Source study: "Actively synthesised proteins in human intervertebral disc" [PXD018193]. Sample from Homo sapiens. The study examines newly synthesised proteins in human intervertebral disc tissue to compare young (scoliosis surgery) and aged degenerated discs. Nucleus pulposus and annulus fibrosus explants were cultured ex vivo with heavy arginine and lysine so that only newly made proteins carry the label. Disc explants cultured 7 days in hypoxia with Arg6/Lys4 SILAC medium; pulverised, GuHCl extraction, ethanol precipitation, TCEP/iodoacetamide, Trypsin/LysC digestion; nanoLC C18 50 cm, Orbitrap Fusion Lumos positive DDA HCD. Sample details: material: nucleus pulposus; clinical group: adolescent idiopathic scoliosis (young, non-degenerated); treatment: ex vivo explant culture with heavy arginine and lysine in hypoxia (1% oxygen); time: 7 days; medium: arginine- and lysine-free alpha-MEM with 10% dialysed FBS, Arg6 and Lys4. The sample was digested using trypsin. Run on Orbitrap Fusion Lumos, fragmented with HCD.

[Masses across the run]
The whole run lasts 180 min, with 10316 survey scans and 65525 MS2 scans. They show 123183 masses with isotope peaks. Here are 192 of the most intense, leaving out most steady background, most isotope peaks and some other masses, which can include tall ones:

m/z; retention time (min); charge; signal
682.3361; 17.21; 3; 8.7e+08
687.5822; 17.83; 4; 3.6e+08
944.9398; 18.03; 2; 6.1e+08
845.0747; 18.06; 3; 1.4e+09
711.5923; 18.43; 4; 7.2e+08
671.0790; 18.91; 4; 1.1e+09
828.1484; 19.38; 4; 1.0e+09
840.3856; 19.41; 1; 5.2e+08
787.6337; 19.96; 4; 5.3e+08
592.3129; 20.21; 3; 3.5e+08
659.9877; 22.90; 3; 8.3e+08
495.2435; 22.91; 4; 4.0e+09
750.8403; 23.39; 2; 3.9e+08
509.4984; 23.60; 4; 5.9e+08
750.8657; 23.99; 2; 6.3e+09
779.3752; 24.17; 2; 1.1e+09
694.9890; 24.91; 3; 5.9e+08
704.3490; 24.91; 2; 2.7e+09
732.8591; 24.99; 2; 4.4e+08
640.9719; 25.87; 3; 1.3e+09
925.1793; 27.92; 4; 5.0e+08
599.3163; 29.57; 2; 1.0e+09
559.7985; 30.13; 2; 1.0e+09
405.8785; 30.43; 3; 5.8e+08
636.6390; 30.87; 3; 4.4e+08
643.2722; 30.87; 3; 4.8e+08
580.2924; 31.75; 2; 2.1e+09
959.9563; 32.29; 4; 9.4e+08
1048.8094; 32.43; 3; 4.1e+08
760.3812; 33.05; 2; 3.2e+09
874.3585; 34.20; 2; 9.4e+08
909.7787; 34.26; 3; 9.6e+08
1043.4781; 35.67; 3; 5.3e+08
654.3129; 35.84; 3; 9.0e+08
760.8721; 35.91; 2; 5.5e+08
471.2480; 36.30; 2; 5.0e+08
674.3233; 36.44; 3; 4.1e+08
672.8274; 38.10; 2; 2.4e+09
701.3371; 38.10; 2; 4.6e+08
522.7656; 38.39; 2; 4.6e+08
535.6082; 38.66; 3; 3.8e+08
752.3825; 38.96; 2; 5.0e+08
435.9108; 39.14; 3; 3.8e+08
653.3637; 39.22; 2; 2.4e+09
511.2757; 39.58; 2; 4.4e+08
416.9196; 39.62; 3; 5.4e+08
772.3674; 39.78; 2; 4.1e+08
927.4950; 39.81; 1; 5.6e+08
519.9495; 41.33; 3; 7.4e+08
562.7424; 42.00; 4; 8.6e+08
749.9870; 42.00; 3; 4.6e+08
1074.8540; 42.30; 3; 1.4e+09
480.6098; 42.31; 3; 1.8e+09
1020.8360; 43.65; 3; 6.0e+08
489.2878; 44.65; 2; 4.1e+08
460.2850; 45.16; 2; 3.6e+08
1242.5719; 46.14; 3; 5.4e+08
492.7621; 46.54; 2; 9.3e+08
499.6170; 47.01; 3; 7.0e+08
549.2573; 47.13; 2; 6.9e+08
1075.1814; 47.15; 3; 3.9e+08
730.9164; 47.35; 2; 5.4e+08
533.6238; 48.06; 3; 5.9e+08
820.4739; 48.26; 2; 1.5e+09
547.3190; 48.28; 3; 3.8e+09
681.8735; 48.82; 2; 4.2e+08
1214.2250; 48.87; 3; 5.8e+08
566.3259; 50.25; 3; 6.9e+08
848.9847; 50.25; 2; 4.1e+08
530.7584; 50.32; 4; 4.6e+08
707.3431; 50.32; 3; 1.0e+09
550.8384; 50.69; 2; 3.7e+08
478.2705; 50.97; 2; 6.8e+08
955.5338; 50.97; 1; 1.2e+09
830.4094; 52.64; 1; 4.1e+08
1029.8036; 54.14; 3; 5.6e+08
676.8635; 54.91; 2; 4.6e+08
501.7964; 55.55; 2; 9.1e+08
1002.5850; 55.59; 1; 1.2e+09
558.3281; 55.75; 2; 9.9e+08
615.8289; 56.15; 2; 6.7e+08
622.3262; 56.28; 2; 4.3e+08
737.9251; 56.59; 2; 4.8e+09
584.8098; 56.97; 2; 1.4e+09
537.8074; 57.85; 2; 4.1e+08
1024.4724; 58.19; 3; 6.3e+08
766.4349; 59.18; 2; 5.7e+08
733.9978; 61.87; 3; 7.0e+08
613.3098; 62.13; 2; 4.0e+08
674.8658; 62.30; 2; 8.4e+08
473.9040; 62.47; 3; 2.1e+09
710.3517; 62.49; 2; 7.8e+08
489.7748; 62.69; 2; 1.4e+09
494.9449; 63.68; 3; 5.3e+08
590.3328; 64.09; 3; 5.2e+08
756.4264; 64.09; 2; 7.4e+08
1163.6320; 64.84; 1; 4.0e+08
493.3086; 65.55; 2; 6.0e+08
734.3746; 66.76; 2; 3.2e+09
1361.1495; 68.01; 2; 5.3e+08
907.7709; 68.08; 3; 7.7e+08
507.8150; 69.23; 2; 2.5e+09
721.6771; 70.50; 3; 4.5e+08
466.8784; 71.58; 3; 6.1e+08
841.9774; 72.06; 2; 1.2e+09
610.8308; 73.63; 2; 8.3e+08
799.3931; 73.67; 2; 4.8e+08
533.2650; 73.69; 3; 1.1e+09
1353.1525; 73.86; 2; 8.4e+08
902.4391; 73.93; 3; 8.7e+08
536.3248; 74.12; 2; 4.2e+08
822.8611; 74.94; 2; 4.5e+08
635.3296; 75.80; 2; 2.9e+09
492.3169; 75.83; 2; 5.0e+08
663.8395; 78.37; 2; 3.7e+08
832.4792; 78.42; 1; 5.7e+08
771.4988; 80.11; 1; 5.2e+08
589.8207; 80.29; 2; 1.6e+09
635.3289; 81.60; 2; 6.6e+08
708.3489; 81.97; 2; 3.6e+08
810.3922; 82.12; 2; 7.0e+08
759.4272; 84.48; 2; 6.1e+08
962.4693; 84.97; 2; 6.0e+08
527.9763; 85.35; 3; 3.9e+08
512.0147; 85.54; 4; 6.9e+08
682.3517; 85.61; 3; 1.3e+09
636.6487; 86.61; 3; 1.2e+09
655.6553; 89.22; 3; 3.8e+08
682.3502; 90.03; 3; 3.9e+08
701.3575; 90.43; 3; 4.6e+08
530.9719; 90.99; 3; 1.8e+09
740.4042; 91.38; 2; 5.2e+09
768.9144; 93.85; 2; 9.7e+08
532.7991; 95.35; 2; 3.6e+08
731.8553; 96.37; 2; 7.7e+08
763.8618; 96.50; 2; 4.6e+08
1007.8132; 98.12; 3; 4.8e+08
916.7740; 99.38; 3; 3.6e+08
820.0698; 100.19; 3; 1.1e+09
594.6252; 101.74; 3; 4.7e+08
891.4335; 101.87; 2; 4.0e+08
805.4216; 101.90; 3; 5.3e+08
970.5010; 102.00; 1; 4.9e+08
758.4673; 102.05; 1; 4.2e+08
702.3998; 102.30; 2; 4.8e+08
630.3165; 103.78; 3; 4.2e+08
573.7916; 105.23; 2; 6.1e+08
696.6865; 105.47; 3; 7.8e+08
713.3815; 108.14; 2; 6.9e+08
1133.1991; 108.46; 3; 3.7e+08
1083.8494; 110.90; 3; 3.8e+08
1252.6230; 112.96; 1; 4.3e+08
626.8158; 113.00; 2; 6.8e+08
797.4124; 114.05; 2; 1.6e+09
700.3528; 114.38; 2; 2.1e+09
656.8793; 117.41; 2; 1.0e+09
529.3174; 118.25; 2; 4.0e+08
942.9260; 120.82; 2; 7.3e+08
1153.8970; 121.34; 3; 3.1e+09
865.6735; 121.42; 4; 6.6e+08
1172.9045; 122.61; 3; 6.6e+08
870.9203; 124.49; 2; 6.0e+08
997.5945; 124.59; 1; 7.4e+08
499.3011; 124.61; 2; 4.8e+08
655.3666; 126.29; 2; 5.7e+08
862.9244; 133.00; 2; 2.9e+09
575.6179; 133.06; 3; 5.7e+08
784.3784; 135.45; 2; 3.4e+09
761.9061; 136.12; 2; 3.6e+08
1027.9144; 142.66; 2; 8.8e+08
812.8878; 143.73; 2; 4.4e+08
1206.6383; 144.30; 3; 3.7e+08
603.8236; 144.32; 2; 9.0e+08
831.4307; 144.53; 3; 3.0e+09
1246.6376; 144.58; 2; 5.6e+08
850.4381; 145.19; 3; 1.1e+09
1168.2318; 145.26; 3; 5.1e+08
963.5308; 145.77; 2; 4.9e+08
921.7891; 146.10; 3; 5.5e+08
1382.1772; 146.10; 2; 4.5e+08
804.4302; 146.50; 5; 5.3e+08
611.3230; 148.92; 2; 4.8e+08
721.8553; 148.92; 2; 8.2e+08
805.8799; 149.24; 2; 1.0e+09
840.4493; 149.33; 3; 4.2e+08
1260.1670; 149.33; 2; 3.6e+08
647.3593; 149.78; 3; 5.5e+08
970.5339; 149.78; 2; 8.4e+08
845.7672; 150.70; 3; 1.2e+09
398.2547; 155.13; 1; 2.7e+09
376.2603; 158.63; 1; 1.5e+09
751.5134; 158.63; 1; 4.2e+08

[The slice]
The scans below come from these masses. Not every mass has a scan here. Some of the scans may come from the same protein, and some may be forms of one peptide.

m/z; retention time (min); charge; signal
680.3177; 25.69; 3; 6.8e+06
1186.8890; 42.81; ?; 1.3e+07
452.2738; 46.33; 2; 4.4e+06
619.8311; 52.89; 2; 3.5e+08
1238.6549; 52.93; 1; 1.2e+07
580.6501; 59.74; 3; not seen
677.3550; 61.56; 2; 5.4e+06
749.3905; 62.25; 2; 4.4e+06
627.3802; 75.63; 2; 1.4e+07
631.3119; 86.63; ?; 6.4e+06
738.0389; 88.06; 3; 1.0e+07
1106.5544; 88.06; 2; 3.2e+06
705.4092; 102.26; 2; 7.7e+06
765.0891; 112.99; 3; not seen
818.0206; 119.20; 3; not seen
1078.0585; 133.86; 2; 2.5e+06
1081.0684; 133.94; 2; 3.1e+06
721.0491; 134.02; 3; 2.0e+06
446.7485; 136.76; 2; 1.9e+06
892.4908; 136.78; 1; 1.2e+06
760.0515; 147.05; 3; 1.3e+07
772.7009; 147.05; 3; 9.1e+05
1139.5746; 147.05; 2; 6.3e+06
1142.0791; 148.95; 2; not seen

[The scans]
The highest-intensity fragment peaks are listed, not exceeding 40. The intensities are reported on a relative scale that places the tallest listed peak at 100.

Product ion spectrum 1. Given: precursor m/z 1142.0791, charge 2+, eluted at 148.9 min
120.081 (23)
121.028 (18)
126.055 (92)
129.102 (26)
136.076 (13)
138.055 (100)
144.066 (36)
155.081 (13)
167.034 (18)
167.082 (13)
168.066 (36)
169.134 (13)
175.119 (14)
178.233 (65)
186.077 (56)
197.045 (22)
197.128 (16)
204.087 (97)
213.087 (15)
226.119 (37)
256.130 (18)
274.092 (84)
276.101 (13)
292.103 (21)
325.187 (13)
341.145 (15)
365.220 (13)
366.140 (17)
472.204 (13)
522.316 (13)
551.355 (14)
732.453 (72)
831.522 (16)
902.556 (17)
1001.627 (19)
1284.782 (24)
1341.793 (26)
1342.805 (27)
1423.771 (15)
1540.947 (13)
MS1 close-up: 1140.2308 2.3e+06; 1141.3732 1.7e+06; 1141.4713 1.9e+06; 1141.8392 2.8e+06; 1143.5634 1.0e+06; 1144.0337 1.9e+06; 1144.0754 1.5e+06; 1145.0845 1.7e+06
Possible peptides: no reliable match

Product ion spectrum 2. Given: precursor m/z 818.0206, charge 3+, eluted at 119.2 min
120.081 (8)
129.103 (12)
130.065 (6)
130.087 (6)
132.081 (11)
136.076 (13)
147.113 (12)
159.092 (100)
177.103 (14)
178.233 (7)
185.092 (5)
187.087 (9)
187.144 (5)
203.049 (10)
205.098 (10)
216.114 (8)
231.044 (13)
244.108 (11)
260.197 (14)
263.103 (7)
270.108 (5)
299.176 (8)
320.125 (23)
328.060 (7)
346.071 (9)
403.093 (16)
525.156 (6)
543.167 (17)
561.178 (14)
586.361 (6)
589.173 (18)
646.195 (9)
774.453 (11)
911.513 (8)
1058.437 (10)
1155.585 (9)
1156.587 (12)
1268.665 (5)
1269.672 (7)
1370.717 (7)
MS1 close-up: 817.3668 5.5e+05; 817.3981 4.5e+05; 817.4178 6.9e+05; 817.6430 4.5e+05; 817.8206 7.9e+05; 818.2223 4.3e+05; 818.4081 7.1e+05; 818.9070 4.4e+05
Possible peptides: none found

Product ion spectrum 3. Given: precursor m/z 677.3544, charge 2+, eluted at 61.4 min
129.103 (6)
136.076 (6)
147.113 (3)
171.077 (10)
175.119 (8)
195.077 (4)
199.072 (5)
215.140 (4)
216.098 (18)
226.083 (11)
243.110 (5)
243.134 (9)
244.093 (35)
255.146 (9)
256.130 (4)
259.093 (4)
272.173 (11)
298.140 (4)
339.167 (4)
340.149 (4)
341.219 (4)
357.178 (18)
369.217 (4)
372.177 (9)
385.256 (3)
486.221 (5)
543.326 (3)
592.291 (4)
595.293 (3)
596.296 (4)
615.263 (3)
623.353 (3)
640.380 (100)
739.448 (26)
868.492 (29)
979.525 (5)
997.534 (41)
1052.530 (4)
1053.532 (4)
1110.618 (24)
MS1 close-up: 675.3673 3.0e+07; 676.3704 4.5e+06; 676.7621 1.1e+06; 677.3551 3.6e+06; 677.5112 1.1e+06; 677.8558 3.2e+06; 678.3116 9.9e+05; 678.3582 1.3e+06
Possible peptides:
- QVEEELTHLQK (90%)
Source protein: Isoform 2 of Tropomyosin alpha-4 chain (TPM4, P67936-2)
Assigned peaks:
129.103 (6) <y1-H2O>
136.076 (6) <?>
147.113 (3) <y1>
171.077 (10) <?>
175.119 (8) <?>
195.077 (4) <?>
199.072 (5) <?>
215.140 (4) <?>
216.098 (18) <?>
226.083 (11) <?>
243.110 (5) <?>
243.134 (9) <?>
244.093 (35) <?>
255.146 (9) <?>
256.130 (4) <?>
259.093 (4) <?>
272.173 (11) <?>
298.140 (4) <?>
339.167 (4) <b3-H2O>
340.149 (4) <b3-NH3>
341.219 (4) <?>
357.178 (18) <b3>
369.217 (4) <?>
372.177 (9) <internal EEL>
385.256 (3) <?>
486.221 (5) <b4>
543.326 (3) <?>
592.291 (4) <?>
595.293 (3) <b10-H2O++>
596.296 (4) <?>
615.263 (3) <b5>
623.353 (3) <?>
640.380 (100) <?>
739.448 (26) <y6>
868.492 (29) <y7>
979.525 (5) <y8-H2O>
997.534 (41) <y8>
1052.530 (4) <?>
1053.532 (4) <?>
1110.618 (24) <?>

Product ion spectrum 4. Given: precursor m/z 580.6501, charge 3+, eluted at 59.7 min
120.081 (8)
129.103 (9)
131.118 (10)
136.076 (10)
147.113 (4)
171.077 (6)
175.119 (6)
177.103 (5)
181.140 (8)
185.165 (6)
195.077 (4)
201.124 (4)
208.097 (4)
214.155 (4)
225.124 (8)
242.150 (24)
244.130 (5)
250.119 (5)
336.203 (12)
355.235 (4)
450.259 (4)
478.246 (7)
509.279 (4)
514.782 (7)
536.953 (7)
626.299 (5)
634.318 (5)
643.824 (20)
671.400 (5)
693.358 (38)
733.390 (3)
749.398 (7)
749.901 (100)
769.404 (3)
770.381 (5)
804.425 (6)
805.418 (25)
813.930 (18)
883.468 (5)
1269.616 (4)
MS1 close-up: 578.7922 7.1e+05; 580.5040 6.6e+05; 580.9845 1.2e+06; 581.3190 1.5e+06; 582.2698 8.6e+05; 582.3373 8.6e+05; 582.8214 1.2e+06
Possible peptides:
- IQLVEEELDR[+6.0201]AQER[+6.0201] (99%)
Source protein: Isoform 2 of Tropomyosin alpha-4 chain (TPM4, P67936-2) (or a close relative)
Assigned peaks:
120.081 (8) <?>
129.103 (9) <?>
131.118 (10) <?>
136.076 (10) <?>
147.113 (4) <?>
171.077 (6) <?>
175.119 (6) <?>
177.103 (5) <?>
181.140 (8) <y1>
185.165 (6) <?>
195.077 (4) <?>
201.124 (4) <?>
208.097 (4) <?>
214.155 (4) <a2>
225.124 (8) <b2-NH3>
242.150 (24) <b2>
244.130 (5) <?>
250.119 (5) <?>
336.203 (12) <y5++>
355.235 (4) <b3>
450.259 (4) <y7++>
478.246 (7) <?>
509.279 (4) <y4>
514.782 (7) <y8++>
536.953 (7) <?>
626.299 (5) <?>
634.318 (5) <?>
643.824 (20) <y10++>
671.400 (5) <y5>
693.358 (38) <y11++>
733.390 (3) <?>
749.398 (7) <?>
749.901 (100) <y12++>
769.404 (3) <y6-NH3>
770.381 (5) <?>
804.425 (6) <?>
805.418 (25) <y13-NH3++>
813.930 (18) <y13++>
883.468 (5) <?>
1269.616 (4) <y10-NH3>

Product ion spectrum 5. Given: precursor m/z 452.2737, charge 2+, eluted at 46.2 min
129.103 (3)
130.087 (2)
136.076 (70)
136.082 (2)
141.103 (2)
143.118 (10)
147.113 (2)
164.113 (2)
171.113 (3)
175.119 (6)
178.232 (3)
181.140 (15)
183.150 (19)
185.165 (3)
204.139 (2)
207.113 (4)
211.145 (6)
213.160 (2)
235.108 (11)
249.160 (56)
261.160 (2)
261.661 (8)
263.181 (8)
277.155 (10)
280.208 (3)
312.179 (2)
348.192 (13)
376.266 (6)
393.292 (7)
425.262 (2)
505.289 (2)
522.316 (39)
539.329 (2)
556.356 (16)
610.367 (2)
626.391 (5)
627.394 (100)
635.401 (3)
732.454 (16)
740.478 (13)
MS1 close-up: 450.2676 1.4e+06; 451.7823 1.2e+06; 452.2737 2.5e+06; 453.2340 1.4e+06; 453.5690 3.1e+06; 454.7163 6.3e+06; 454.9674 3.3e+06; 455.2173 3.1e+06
Possible peptides:
- YIAYLVR[+6.0201] (99%)
Source protein: Collagen alpha-3(VI) chain (COL6A3, P12111)
Assigned peaks:
129.103 (3) <?>
130.087 (2) <?>
136.076 (70) <Imm-Y>
136.082 (2) <?>
141.103 (2) <?>
143.118 (10) <?>
147.113 (2) <?>
164.113 (2) <y1-NH3>
171.113 (3) <?>
175.119 (6) <?>
178.232 (3) <?>
181.140 (15) <y1>
183.150 (19) <?>
185.165 (3) <internal LV-CO>
204.139 (2) <?>
207.113 (4) <internal AY-CO>
211.145 (6) <?>
213.160 (2) <internal LV>
235.108 (11) <internal AY>
249.160 (56) <a2>
261.160 (2) <?>
261.661 (8) <?>
263.181 (8) <y2-NH3>
277.155 (10) <b2>
280.208 (3) <y2>
312.179 (2) <?>
348.192 (13) <b3>
376.266 (6) <y3-NH3>
393.292 (7) <y3>
425.262 (2) <?>
505.289 (2) <?>
522.316 (39) <?>
539.329 (2) <y4-NH3>
556.356 (16) <y4>
610.367 (2) <y5-NH3>
626.391 (5) <?>
627.394 (100) <y5>
635.401 (3) <?>
732.454 (16) <?>
740.478 (13) <y6>

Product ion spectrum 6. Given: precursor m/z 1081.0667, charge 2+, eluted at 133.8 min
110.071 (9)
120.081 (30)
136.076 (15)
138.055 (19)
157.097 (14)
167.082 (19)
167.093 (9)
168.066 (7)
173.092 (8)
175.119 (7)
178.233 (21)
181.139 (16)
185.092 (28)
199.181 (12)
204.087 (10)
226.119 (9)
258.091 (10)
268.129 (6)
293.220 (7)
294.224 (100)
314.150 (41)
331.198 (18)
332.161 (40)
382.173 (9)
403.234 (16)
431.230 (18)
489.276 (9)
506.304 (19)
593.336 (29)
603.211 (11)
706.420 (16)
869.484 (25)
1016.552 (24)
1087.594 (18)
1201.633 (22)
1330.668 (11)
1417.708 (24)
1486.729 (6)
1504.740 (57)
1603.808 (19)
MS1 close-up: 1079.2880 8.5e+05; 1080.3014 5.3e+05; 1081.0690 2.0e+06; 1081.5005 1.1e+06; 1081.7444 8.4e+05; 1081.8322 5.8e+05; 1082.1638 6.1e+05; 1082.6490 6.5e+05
Possible peptides:
- LLPSFVSSENAFYLSPDIR[+6.0201] (99%)
Source protein: Collagen alpha-3(VI) chain (COL6A3, P12111)
Assigned peaks:
110.071 (9) <?>
120.081 (30) <Imm-F>
136.076 (15) <Imm-Y>
138.055 (19) <?>
157.097 (14) <internal PS-CO>
167.082 (19) <internal PS-H2O>
167.093 (9) <?>
168.066 (7) <?>
173.092 (8) <?>
175.119 (7) <?>
178.233 (21) <?>
181.139 (16) <y1>
185.092 (28) <internal PS>
199.181 (12) <a2>
204.087 (10) <?>
226.119 (9) <?>
258.091 (10) <?>
268.129 (6) <?>
293.220 (7) <?>
294.224 (100) <y2>
314.150 (41) <internal PSF-H2O>
331.198 (18) <?>
332.161 (40) <internal PSF>
382.173 (9) <?>
403.234 (16) <?>
431.230 (18) <internal PSFV>
489.276 (9) <y4-NH3>
506.304 (19) <y4>
593.336 (29) <y5>
603.211 (11) <?>
706.420 (16) <y6>
869.484 (25) <y7>
1016.552 (24) <y8>
1087.594 (18) <y9>
1201.633 (22) <y10>
1330.668 (11) <y11>
1417.708 (24) <y12>
1486.729 (6) <y13-H2O>
1504.740 (57) <y13>
1603.808 (19) <y14>

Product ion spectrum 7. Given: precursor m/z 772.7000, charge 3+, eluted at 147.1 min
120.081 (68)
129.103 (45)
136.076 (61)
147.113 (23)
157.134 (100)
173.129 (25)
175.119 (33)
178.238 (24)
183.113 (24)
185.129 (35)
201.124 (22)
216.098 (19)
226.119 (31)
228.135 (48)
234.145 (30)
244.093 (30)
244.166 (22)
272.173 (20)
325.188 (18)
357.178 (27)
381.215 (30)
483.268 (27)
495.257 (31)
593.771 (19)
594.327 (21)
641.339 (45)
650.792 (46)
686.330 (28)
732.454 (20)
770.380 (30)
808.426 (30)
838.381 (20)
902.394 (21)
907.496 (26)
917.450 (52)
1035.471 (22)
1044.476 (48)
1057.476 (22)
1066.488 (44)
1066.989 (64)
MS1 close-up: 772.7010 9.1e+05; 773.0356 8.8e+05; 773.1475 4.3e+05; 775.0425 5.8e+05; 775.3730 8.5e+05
Possible peptides:
- ALGSAIEYTIENVFESAPNPR plus a calcium ion in place of two protons (+37.947 Da), site not determined (40%)
- anything else (60%)
Source protein: Collagen alpha-3(VI) chain (COL6A3, P12111), if the peptide is right
Assigned peaks:
120.081 (68) <Imm-F>
129.103 (45) <?>
136.076 (61) <Imm-Y>
147.113 (23) <?>
157.134 (100) <a2>
173.129 (25) <?>
175.119 (33) <y1>
178.238 (24) <?>
183.113 (24) <?>
185.129 (35) <b2>
201.124 (22) <?>
216.098 (19) <internal GSA>
226.119 (31) <?>
228.135 (48) <?>
234.145 (30) <?>
244.093 (30) <internal EN>
244.166 (22) <?>
272.173 (20) <y2>
325.188 (18) <?>
357.178 (27) <internal IEN>
381.215 (30) <?>
483.268 (27) <y4>
495.257 (31) <?>
593.771 (19) <?>
594.327 (21) <?>
641.339 (45) <y6>
650.792 (46) <?>
686.330 (28) <?>
732.454 (20) <?>
770.380 (30) <y7>
808.426 (30) <?>
838.381 (20) <?>
902.394 (21) <y15++>
907.496 (26) <?>
917.450 (52) <y8>
1035.471 (22) <?>
1044.476 (48) <?>
1057.476 (22) <?>
1066.488 (44) <y19++>
1066.989 (64) <y19++ iso1>

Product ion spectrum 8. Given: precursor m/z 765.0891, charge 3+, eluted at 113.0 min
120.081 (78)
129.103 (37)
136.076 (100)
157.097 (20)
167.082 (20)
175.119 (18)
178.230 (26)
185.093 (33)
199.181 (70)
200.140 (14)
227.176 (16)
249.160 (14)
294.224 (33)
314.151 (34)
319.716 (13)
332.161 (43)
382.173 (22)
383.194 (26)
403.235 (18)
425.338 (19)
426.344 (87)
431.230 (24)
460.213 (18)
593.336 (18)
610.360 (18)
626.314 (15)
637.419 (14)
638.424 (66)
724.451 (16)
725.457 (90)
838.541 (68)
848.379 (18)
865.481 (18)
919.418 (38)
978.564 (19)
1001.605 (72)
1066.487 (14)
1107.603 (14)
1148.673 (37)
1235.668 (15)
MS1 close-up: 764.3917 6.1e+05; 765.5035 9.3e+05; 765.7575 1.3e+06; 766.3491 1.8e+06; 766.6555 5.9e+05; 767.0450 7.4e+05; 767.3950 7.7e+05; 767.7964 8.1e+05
Compared with scan 6, the neutral mass is about 132.13 Da heavier. Shifted by that mass: scan 6's y2 to 426.344 (y3 here), y4 to 638.424 (y5 here), y5 to 725.457 (y6 here), y6 to 838.541 (y7 here), y7 to 1001.605 (y8 here).
Possible peptides:
- LLPSFVSSENAFYLSPDIR[+6.0201]K[+4.0251] (90%)
Source protein: Collagen alpha-3(VI) chain (COL6A3, P12111)
Assigned peaks:
120.081 (78) <Imm-F>
129.103 (37) <?>
136.076 (100) <Imm-Y>
157.097 (20) <internal PS-CO>
167.082 (20) <internal PS-H2O>
175.119 (18) <?>
178.230 (26) <?>
185.093 (33) <internal PS>
199.181 (70) <a2>
200.140 (14) <?>
227.176 (16) <b2>
249.160 (14) <?>
294.224 (33) <?>
314.151 (34) <internal PSF-H2O>
319.716 (13) <y5++>
332.161 (43) <internal PSF>
382.173 (22) <?>
383.194 (26) <?>
403.235 (18) <?>
425.338 (19) <?>
426.344 (87) <y3>
431.230 (24) <internal PSFV>
460.213 (18) <?>
593.336 (18) <?>
610.360 (18) <y10++>
626.314 (15) <?>
637.419 (14) <?>
638.424 (66) <y5>
724.451 (16) <?>
725.457 (90) <y6>
838.541 (68) <y7>
848.379 (18) <?>
865.481 (18) <?>
919.418 (38) <?>
978.564 (19) <?>
1001.605 (72) <y8>
1066.487 (14) <?>
1107.603 (14) <?>
1148.673 (37) <y9>
1235.668 (15) <?>

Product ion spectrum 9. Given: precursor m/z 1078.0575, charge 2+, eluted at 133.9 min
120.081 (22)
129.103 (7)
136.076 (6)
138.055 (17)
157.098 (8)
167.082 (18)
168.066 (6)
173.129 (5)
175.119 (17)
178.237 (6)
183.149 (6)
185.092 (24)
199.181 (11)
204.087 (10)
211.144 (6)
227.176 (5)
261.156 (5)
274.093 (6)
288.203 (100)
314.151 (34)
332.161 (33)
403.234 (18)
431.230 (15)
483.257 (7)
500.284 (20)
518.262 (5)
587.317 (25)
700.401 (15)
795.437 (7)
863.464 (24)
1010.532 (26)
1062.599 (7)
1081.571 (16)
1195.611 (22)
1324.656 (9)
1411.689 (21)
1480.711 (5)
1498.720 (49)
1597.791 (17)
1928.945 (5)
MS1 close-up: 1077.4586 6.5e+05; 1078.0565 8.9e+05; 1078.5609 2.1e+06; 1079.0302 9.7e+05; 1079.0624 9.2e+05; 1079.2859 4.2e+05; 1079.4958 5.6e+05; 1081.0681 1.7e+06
Relative to scan 6, this peptide measures about 6.02 Da lighter. Shifted by that mass: scan 6's y1 to 175.119, y2 to 288.203, y4 to 500.284, y5 to 587.317, y6 to 700.401.
Possible peptides:
- LLPSFVSSENAFYLSPDIR (99%)
Source protein: Collagen alpha-3(VI) chain (COL6A3, P12111)
Assigned peaks:
120.081 (22) <Imm-F>
129.103 (7) <?>
136.076 (6) <Imm-Y>
138.055 (17) <?>
157.098 (8) <internal PS-CO>
167.082 (18) <internal PS-H2O>
168.066 (6) <?>
173.129 (5) <?>
175.119 (17) <y1>
178.237 (6) <?>
183.149 (6) <internal LP-CO>
185.092 (24) <internal PS>
199.181 (11) <a2>
204.087 (10) <?>
211.144 (6) <internal LP>
227.176 (5) <b2>
261.156 (5) <?>
274.093 (6) <?>
288.203 (100) <y2>
314.151 (34) <internal PSF-H2O>
332.161 (33) <internal PSF>
403.234 (18) <y3>
431.230 (15) <internal PSFV>
483.257 (7) <y4-NH3>
500.284 (20) <y4>
518.262 (5) <internal PSFVS>
587.317 (25) <y5>
700.401 (15) <y6>
795.437 (7) <?>
863.464 (24) <y7>
1010.532 (26) <y8>
1062.599 (7) <?>
1081.571 (16) <y9>
1195.611 (22) <y10>
1324.656 (9) <y11>
1411.689 (21) <y12>
1480.711 (5) <y13-H2O>
1498.720 (49) <y13>
1597.791 (17) <y14>
1928.945 (5) <y17>

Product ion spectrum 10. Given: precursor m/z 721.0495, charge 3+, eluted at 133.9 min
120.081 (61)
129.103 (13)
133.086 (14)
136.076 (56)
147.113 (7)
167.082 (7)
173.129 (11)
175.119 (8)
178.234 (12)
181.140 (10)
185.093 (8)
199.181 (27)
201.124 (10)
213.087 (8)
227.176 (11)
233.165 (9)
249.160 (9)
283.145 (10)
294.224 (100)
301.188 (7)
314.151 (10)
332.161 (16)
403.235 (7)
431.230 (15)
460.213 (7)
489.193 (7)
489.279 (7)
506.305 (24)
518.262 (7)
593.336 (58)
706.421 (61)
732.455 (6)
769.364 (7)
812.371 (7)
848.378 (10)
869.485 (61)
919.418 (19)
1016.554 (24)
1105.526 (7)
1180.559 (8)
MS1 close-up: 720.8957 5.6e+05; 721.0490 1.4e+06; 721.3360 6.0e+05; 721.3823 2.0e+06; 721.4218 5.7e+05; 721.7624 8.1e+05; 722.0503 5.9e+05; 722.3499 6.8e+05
The same neutral mass as scan 6, in a different charge state and at about the same time. The peaks in common include that scan's y1, y2, y4, y5, y6, y7 and y8.
Possible peptides:
- LLPSFVSSENAFYLSPDIR[+6.0201] (90%)
Source protein: Collagen alpha-3(VI) chain (COL6A3, P12111)
Assigned peaks:
120.081 (61) <Imm-F>
129.103 (13) <?>
133.086 (14) <?>
136.076 (56) <Imm-Y>
147.113 (7) <?>
167.082 (7) <internal PS-H2O>
173.129 (11) <internal LS-CO>
175.119 (8) <?>
178.234 (12) <?>
181.140 (10) <y1>
185.093 (8) <internal PS>
199.181 (27) <a2>
201.124 (10) <internal LS>
213.087 (8) <internal PD>
227.176 (11) <b2>
233.165 (9) <?>
249.160 (9) <?>
283.145 (10) <?>
294.224 (100) <y2>
301.188 (7) <?>
314.151 (10) <internal PSF-H2O>
332.161 (16) <internal PSF>
403.235 (7) <?>
431.230 (15) <internal PSFV>
460.213 (7) <?>
489.193 (7) <?>
489.279 (7) <y4-NH3>
506.305 (24) <y4>
518.262 (7) <internal PSFVS>
593.336 (58) <y5>
706.421 (61) <y6>
732.455 (6) <?>
769.364 (7) <?>
812.371 (7) <?>
848.378 (10) <?>
869.485 (61) <y7>
919.418 (19) <?>
1016.554 (24) <y8>
1105.526 (7) <?>
1180.559 (8) <?>

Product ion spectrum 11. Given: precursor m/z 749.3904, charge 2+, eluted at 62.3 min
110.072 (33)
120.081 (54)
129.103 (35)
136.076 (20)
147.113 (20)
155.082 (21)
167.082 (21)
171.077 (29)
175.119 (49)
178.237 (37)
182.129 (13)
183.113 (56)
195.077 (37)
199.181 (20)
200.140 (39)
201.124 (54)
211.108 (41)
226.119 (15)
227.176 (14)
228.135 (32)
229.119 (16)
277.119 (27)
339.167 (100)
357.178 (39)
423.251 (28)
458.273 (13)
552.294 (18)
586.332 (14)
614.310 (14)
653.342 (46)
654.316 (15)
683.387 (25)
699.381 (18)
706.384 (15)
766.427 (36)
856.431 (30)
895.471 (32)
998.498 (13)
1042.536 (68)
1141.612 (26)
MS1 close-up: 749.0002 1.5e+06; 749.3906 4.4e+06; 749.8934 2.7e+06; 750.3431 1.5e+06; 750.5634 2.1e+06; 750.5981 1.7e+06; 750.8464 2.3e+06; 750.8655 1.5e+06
Possible peptides:
- EVQVFEITENSAK[+4.0251] (99%)
Source protein: Collagen alpha-3(VI) chain (COL6A3, P12111)
Assigned peaks:
110.072 (33) <?>
120.081 (54) <Imm-F>
129.103 (35) <?>
136.076 (20) <?>
147.113 (20) <?>
155.082 (21) <?>
167.082 (21) <?>
171.077 (29) <?>
175.119 (49) <?>
178.237 (37) <?>
182.129 (13) <?>
183.113 (56) <?>
195.077 (37) <?>
199.181 (20) <?>
200.140 (39) <internal VQ-CO>
201.124 (54) <a2>
211.108 (41) <b2-H2O>
226.119 (15) <?>
227.176 (14) <?>
228.135 (32) <internal VQ>
229.119 (16) <b2>
277.119 (27) <internal FE>
339.167 (100) <b3-H2O>
357.178 (39) <b3>
423.251 (28) <y4>
458.273 (13) <?>
552.294 (18) <y5>
586.332 (14) <?>
614.310 (14) <?>
653.342 (46) <y6>
654.316 (15) <?>
683.387 (25) <?>
699.381 (18) <?>
706.384 (15) <?>
766.427 (36) <y7>
856.431 (30) <?>
895.471 (32) <y8>
998.498 (13) <?>
1042.536 (68) <y9>
1141.612 (26) <y10>

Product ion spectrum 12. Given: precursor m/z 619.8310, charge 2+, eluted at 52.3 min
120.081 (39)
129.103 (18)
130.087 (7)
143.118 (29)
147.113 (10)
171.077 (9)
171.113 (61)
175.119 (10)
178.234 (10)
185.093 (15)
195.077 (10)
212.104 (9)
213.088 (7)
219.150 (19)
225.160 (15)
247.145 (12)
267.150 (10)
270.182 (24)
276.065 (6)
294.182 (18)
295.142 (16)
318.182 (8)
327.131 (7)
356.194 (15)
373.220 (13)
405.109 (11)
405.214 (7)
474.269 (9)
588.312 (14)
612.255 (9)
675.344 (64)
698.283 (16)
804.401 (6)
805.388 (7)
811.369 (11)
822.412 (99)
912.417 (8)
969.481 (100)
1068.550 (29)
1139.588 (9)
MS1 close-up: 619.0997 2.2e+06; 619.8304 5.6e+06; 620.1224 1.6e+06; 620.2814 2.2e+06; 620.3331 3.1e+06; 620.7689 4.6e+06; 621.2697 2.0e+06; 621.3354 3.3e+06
Possible peptides:
- VAVFFSNTPTR (99%)
Source protein: Collagen alpha-3(VI) chain (COL6A3, P12111)
Assigned peaks:
120.081 (39) <Imm-F>
129.103 (18) <?>
130.087 (7) <?>
143.118 (29) <a2>
147.113 (10) <?>
171.077 (9) <?>
171.113 (61) <b2>
175.119 (10) <y1>
178.234 (10) <?>
185.093 (15) <?>
195.077 (10) <?>
212.104 (9) <?>
213.088 (7) <?>
219.150 (19) <internal VF-CO>
225.160 (15) <?>
247.145 (12) <internal VF>
267.150 (10) <?>
270.182 (24) <b3>
276.065 (6) <?>
294.182 (18) <?>
295.142 (16) <?>
318.182 (8) <internal AVF>
327.131 (7) <?>
356.194 (15) <y3-NH3>
373.220 (13) <y3>
405.109 (11) <?>
405.214 (7) <?>
474.269 (9) <y4>
588.312 (14) <y5>
612.255 (9) <?>
675.344 (64) <y6>
698.283 (16) <?>
804.401 (6) <y7-H2O>
805.388 (7) <y7-NH3>
811.369 (11) <?>
822.412 (99) <y7>
912.417 (8) <?>
969.481 (100) <y8>
1068.550 (29) <y9>
1139.588 (9) <y10>

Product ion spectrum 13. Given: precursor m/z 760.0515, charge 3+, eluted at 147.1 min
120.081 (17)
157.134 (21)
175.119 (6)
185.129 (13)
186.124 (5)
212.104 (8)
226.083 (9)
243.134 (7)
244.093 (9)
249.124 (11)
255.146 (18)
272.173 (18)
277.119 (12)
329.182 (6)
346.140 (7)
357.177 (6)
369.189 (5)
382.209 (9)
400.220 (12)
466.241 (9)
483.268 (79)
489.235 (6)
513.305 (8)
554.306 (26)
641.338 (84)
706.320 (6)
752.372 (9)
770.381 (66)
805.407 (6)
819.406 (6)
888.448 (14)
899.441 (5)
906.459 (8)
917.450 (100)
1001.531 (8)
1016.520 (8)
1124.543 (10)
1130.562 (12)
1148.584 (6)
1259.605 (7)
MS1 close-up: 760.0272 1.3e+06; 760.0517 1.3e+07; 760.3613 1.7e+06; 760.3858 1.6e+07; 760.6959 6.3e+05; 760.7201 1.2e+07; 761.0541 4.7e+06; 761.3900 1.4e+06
Possible peptides:
- ALGSAIEYTIENVFESAPNPR (99%)
Source protein: Collagen alpha-3(VI) chain (COL6A3, P12111)
Assigned peaks:
120.081 (17) <Imm-F>
157.134 (21) <a2>
175.119 (6) <y1>
185.129 (13) <b2>
186.124 (5) <?>
212.104 (8) <internal PN>
226.083 (9) <internal EN-H2O>
243.134 (7) <internal IE>
244.093 (9) <internal EN>
249.124 (11) <internal FE-CO>
255.146 (18) <y2-NH3>
272.173 (18) <y2>
277.119 (12) <internal FE>
329.182 (6) <b4>
346.140 (7) <?>
357.177 (6) <internal IEN>
369.189 (5) <y3-NH3>
382.209 (9) <b5-H2O>
400.220 (12) <b5>
466.241 (9) <y4-NH3>
483.268 (79) <y4>
489.235 (6) <?>
513.305 (8) <b6>
554.306 (26) <y5>
641.338 (84) <y6>
706.320 (6) <?>
752.372 (9) <y7-H2O>
770.381 (66) <y7>
805.407 (6) <b8>
819.406 (6) <?>
888.448 (14) <b9-H2O>
899.441 (5) <y8-H2O>
906.459 (8) <b9>
917.450 (100) <y8>
1001.531 (8) <b10-H2O>
1016.520 (8) <y9>
1124.543 (10) <?>
1130.562 (12) <y10>
1148.584 (6) <b11>
1259.605 (7) <y11>

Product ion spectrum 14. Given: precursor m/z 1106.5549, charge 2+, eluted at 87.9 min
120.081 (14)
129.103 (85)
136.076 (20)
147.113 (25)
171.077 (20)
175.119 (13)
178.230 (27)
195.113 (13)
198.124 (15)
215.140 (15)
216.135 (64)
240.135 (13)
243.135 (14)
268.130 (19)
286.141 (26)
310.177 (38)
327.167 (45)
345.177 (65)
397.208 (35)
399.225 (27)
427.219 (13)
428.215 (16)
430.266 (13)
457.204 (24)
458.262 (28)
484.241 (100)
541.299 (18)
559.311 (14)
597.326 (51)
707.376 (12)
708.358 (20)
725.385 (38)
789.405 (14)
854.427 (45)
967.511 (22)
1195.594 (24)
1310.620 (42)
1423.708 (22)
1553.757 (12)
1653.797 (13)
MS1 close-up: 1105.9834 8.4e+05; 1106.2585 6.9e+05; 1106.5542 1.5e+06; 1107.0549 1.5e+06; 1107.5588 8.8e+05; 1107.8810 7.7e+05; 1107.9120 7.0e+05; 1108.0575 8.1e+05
Possible peptides:
- SKELTTEIDNNIEQISSYK (99%)
Source protein: Keratin, type I cytoskeletal 10 (KRT10, P13645) (or a close relative), a common contaminant
Assigned peaks:
120.081 (14) <?>
129.103 (85) <y1-H2O>
136.076 (20) <Imm-Y>
147.113 (25) <y1>
171.077 (20) <?>
175.119 (13) <?>
178.230 (27) <?>
195.113 (13) <?>
198.124 (15) <b2-H2O>
215.140 (15) <internal LT>
216.135 (64) <b2>
240.135 (13) <?>
243.135 (14) <internal EL>
268.130 (19) <?>
286.141 (26) <?>
310.177 (38) <y2>
327.167 (45) <b3-H2O>
345.177 (65) <b3>
397.208 (35) <y3>
399.225 (27) <?>
427.219 (13) <?>
428.215 (16) <?>
430.266 (13) <a4>
457.204 (24) <internal IDNN>
458.262 (28) <b4>
484.241 (100) <y4>
541.299 (18) <b5-H2O>
559.311 (14) <b5>
597.326 (51) <y5>
707.376 (12) <y6-H2O>
708.358 (20) <y6-NH3>
725.385 (38) <y6>
789.405 (14) <b7>
854.427 (45) <y7>
967.511 (22) <y8>
1195.594 (24) <y10>
1310.620 (42) <y11>
1423.708 (22) <y12>
1553.757 (12) <?>
1653.797 (13) <y14>

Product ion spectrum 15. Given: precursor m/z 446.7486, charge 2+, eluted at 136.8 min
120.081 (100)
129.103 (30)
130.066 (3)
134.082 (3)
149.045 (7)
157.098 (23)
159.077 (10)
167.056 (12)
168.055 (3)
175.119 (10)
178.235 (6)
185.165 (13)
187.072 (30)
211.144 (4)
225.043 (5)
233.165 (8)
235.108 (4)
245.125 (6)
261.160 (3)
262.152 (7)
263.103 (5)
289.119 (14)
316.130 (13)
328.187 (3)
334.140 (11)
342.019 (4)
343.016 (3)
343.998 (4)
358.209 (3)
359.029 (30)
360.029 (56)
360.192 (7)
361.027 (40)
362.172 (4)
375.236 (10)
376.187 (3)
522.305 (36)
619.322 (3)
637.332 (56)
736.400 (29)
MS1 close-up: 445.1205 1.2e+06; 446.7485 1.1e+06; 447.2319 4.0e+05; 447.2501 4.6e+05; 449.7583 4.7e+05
Possible peptides:
- [+43.0058]-LVDFLSR (90%)
Source protein: Collagen alpha-3(VI) chain (COL6A3, P12111)
Assigned peaks:
120.081 (100) <Imm-F>
129.103 (30) <a1>
130.066 (3) <?>
134.082 (3) <?>
149.045 (7) <?>
157.098 (23) <b1>
159.077 (10) <?>
167.056 (12) <?>
168.055 (3) <?>
175.119 (10) <y1>
178.235 (6) <?>
185.165 (13) <?>
187.072 (30) <?>
211.144 (4) <?>
225.043 (5) <?>
233.165 (8) <internal FL-CO>
235.108 (4) <internal DF-CO>
245.125 (6) <y2-NH3>
261.160 (3) <internal FL>
262.152 (7) <y2>
263.103 (5) <internal DF>
289.119 (14) <?>
316.130 (13) <?>
328.187 (3) <?>
334.140 (11) <?>
342.019 (4) <?>
343.016 (3) <?>
343.998 (4) <?>
358.209 (3) <y3-NH3>
359.029 (30) <?>
360.029 (56) <?>
360.192 (7) <y6-NH3++>
361.027 (40) <?>
362.172 (4) <internal VDF>
375.236 (10) <y3>
376.187 (3) <internal DFL>
522.305 (36) <y4>
619.322 (3) <y5-H2O>
637.332 (56) <y5>
736.400 (29) <y6>

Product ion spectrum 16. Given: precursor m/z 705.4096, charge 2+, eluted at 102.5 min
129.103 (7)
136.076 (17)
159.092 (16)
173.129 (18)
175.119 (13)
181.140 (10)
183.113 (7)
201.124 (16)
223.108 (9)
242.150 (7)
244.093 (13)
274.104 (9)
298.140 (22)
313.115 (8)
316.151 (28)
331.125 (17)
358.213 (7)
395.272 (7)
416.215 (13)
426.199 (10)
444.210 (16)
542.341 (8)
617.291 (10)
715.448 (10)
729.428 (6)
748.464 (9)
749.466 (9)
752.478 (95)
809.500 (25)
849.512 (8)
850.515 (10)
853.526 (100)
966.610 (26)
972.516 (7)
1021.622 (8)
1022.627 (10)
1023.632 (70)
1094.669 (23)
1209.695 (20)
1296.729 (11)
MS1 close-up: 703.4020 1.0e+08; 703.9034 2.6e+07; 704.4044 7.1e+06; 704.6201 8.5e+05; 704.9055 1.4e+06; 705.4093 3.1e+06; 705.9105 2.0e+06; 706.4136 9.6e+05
Possible peptides:
- LSDAGITPLFLTR[+6.0201] (99%)
Source protein: Collagen alpha-3(VI) chain (COL6A3, P12111)
Assigned peaks:
129.103 (7) <?>
136.076 (17) <?>
159.092 (16) <?>
173.129 (18) <a2>
175.119 (13) <?>
181.140 (10) <y1>
183.113 (7) <b2-H2O>
201.124 (16) <b2>
223.108 (9) <?>
242.150 (7) <internal AGI>
244.093 (13) <internal DAG>
274.104 (9) <internal SDA>
298.140 (22) <b3-H2O>
313.115 (8) <?>
316.151 (28) <b3>
331.125 (17) <internal SDAG>
358.213 (7) <internal PLF>
395.272 (7) <y3>
416.215 (13) <a5>
426.199 (10) <b5-H2O>
444.210 (16) <b5>
542.341 (8) <y4>
617.291 (10) <?>
715.448 (10) <?>
729.428 (6) <?>
748.464 (9) <?>
749.466 (9) <?>
752.478 (95) <y6>
809.500 (25) <?>
849.512 (8) <?>
850.515 (10) <?>
853.526 (100) <y7>
966.610 (26) <y8>
972.516 (7) <?>
1021.622 (8) <?>
1022.627 (10) <?>
1023.632 (70) <y9>
1094.669 (23) <y10>
1209.695 (20) <y11>
1296.729 (11) <y12>

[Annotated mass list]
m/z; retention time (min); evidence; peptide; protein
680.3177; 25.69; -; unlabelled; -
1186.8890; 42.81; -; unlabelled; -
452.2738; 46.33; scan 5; YIAYLVR[+6.0201]; COL6A3
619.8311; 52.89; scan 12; VAVFFSNTPTR; COL6A3
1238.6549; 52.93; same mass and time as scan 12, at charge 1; VAVFFSNTPTR; COL6A3
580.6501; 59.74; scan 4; IQLVEEELDR[+6.0201]AQER[+6.0201]; TPM4 (or a close relative)
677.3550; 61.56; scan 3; QVEEELTHLQK; TPM4
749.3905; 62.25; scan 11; EVQVFEITENSAK[+4.0251]; COL6A3
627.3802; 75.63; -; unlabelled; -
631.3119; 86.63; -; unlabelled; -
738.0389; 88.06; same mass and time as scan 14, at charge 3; SKELTTEIDNNIEQISSYK; KRT10 (or a close relative), a contaminant
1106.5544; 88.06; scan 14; SKELTTEIDNNIEQISSYK; KRT10 (or a close relative), a contaminant
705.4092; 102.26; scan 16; LSDAGITPLFLTR[+6.0201]; COL6A3
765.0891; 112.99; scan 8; LLPSFVSSENAFYLSPDIR[+6.0201]K[+4.0251]; COL6A3
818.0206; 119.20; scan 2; unlabelled; -
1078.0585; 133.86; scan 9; LLPSFVSSENAFYLSPDIR; COL6A3
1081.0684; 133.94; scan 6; LLPSFVSSENAFYLSPDIR[+6.0201]; COL6A3
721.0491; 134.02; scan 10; LLPSFVSSENAFYLSPDIR[+6.0201]; COL6A3
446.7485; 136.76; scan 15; [+43.0058]-LVDFLSR; COL6A3
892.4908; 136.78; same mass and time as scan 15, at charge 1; [+43.0058]-LVDFLSR; COL6A3
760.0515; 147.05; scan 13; ALGSAIEYTIENVFESAPNPR; COL6A3
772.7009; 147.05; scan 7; ALGSAIEYTIENVFESAPNPR with a calcium ion in place of two protons (+37.947 Da) (unlocalised) (only a guess); COL6A3, if the peptide is right
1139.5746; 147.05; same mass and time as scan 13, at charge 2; ALGSAIEYTIENVFESAPNPR; COL6A3
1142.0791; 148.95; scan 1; unlabelled; -

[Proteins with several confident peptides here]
- Scans 3 and 4: 2 peptides of Isoform 2 of Tropomyosin alpha-4 chain (TPM4, P67936-2). These scans cover residues 38-48 and 92-105 of its 284 residues. 1 of the peptides could also come from a close relative.
- Scans 5, 6, 8, 9, 10, 11, 12, 13, 15 and 16: 8 peptides of Collagen alpha-3(VI) chain (COL6A3, P12111). These scans cover residues 2511-2521, 2533-2545, 2641-2647, 2698-2704, 2714-2734, 2815-2834 and 2994-3006 of its 3177 residues. Scan 7 may belong here too.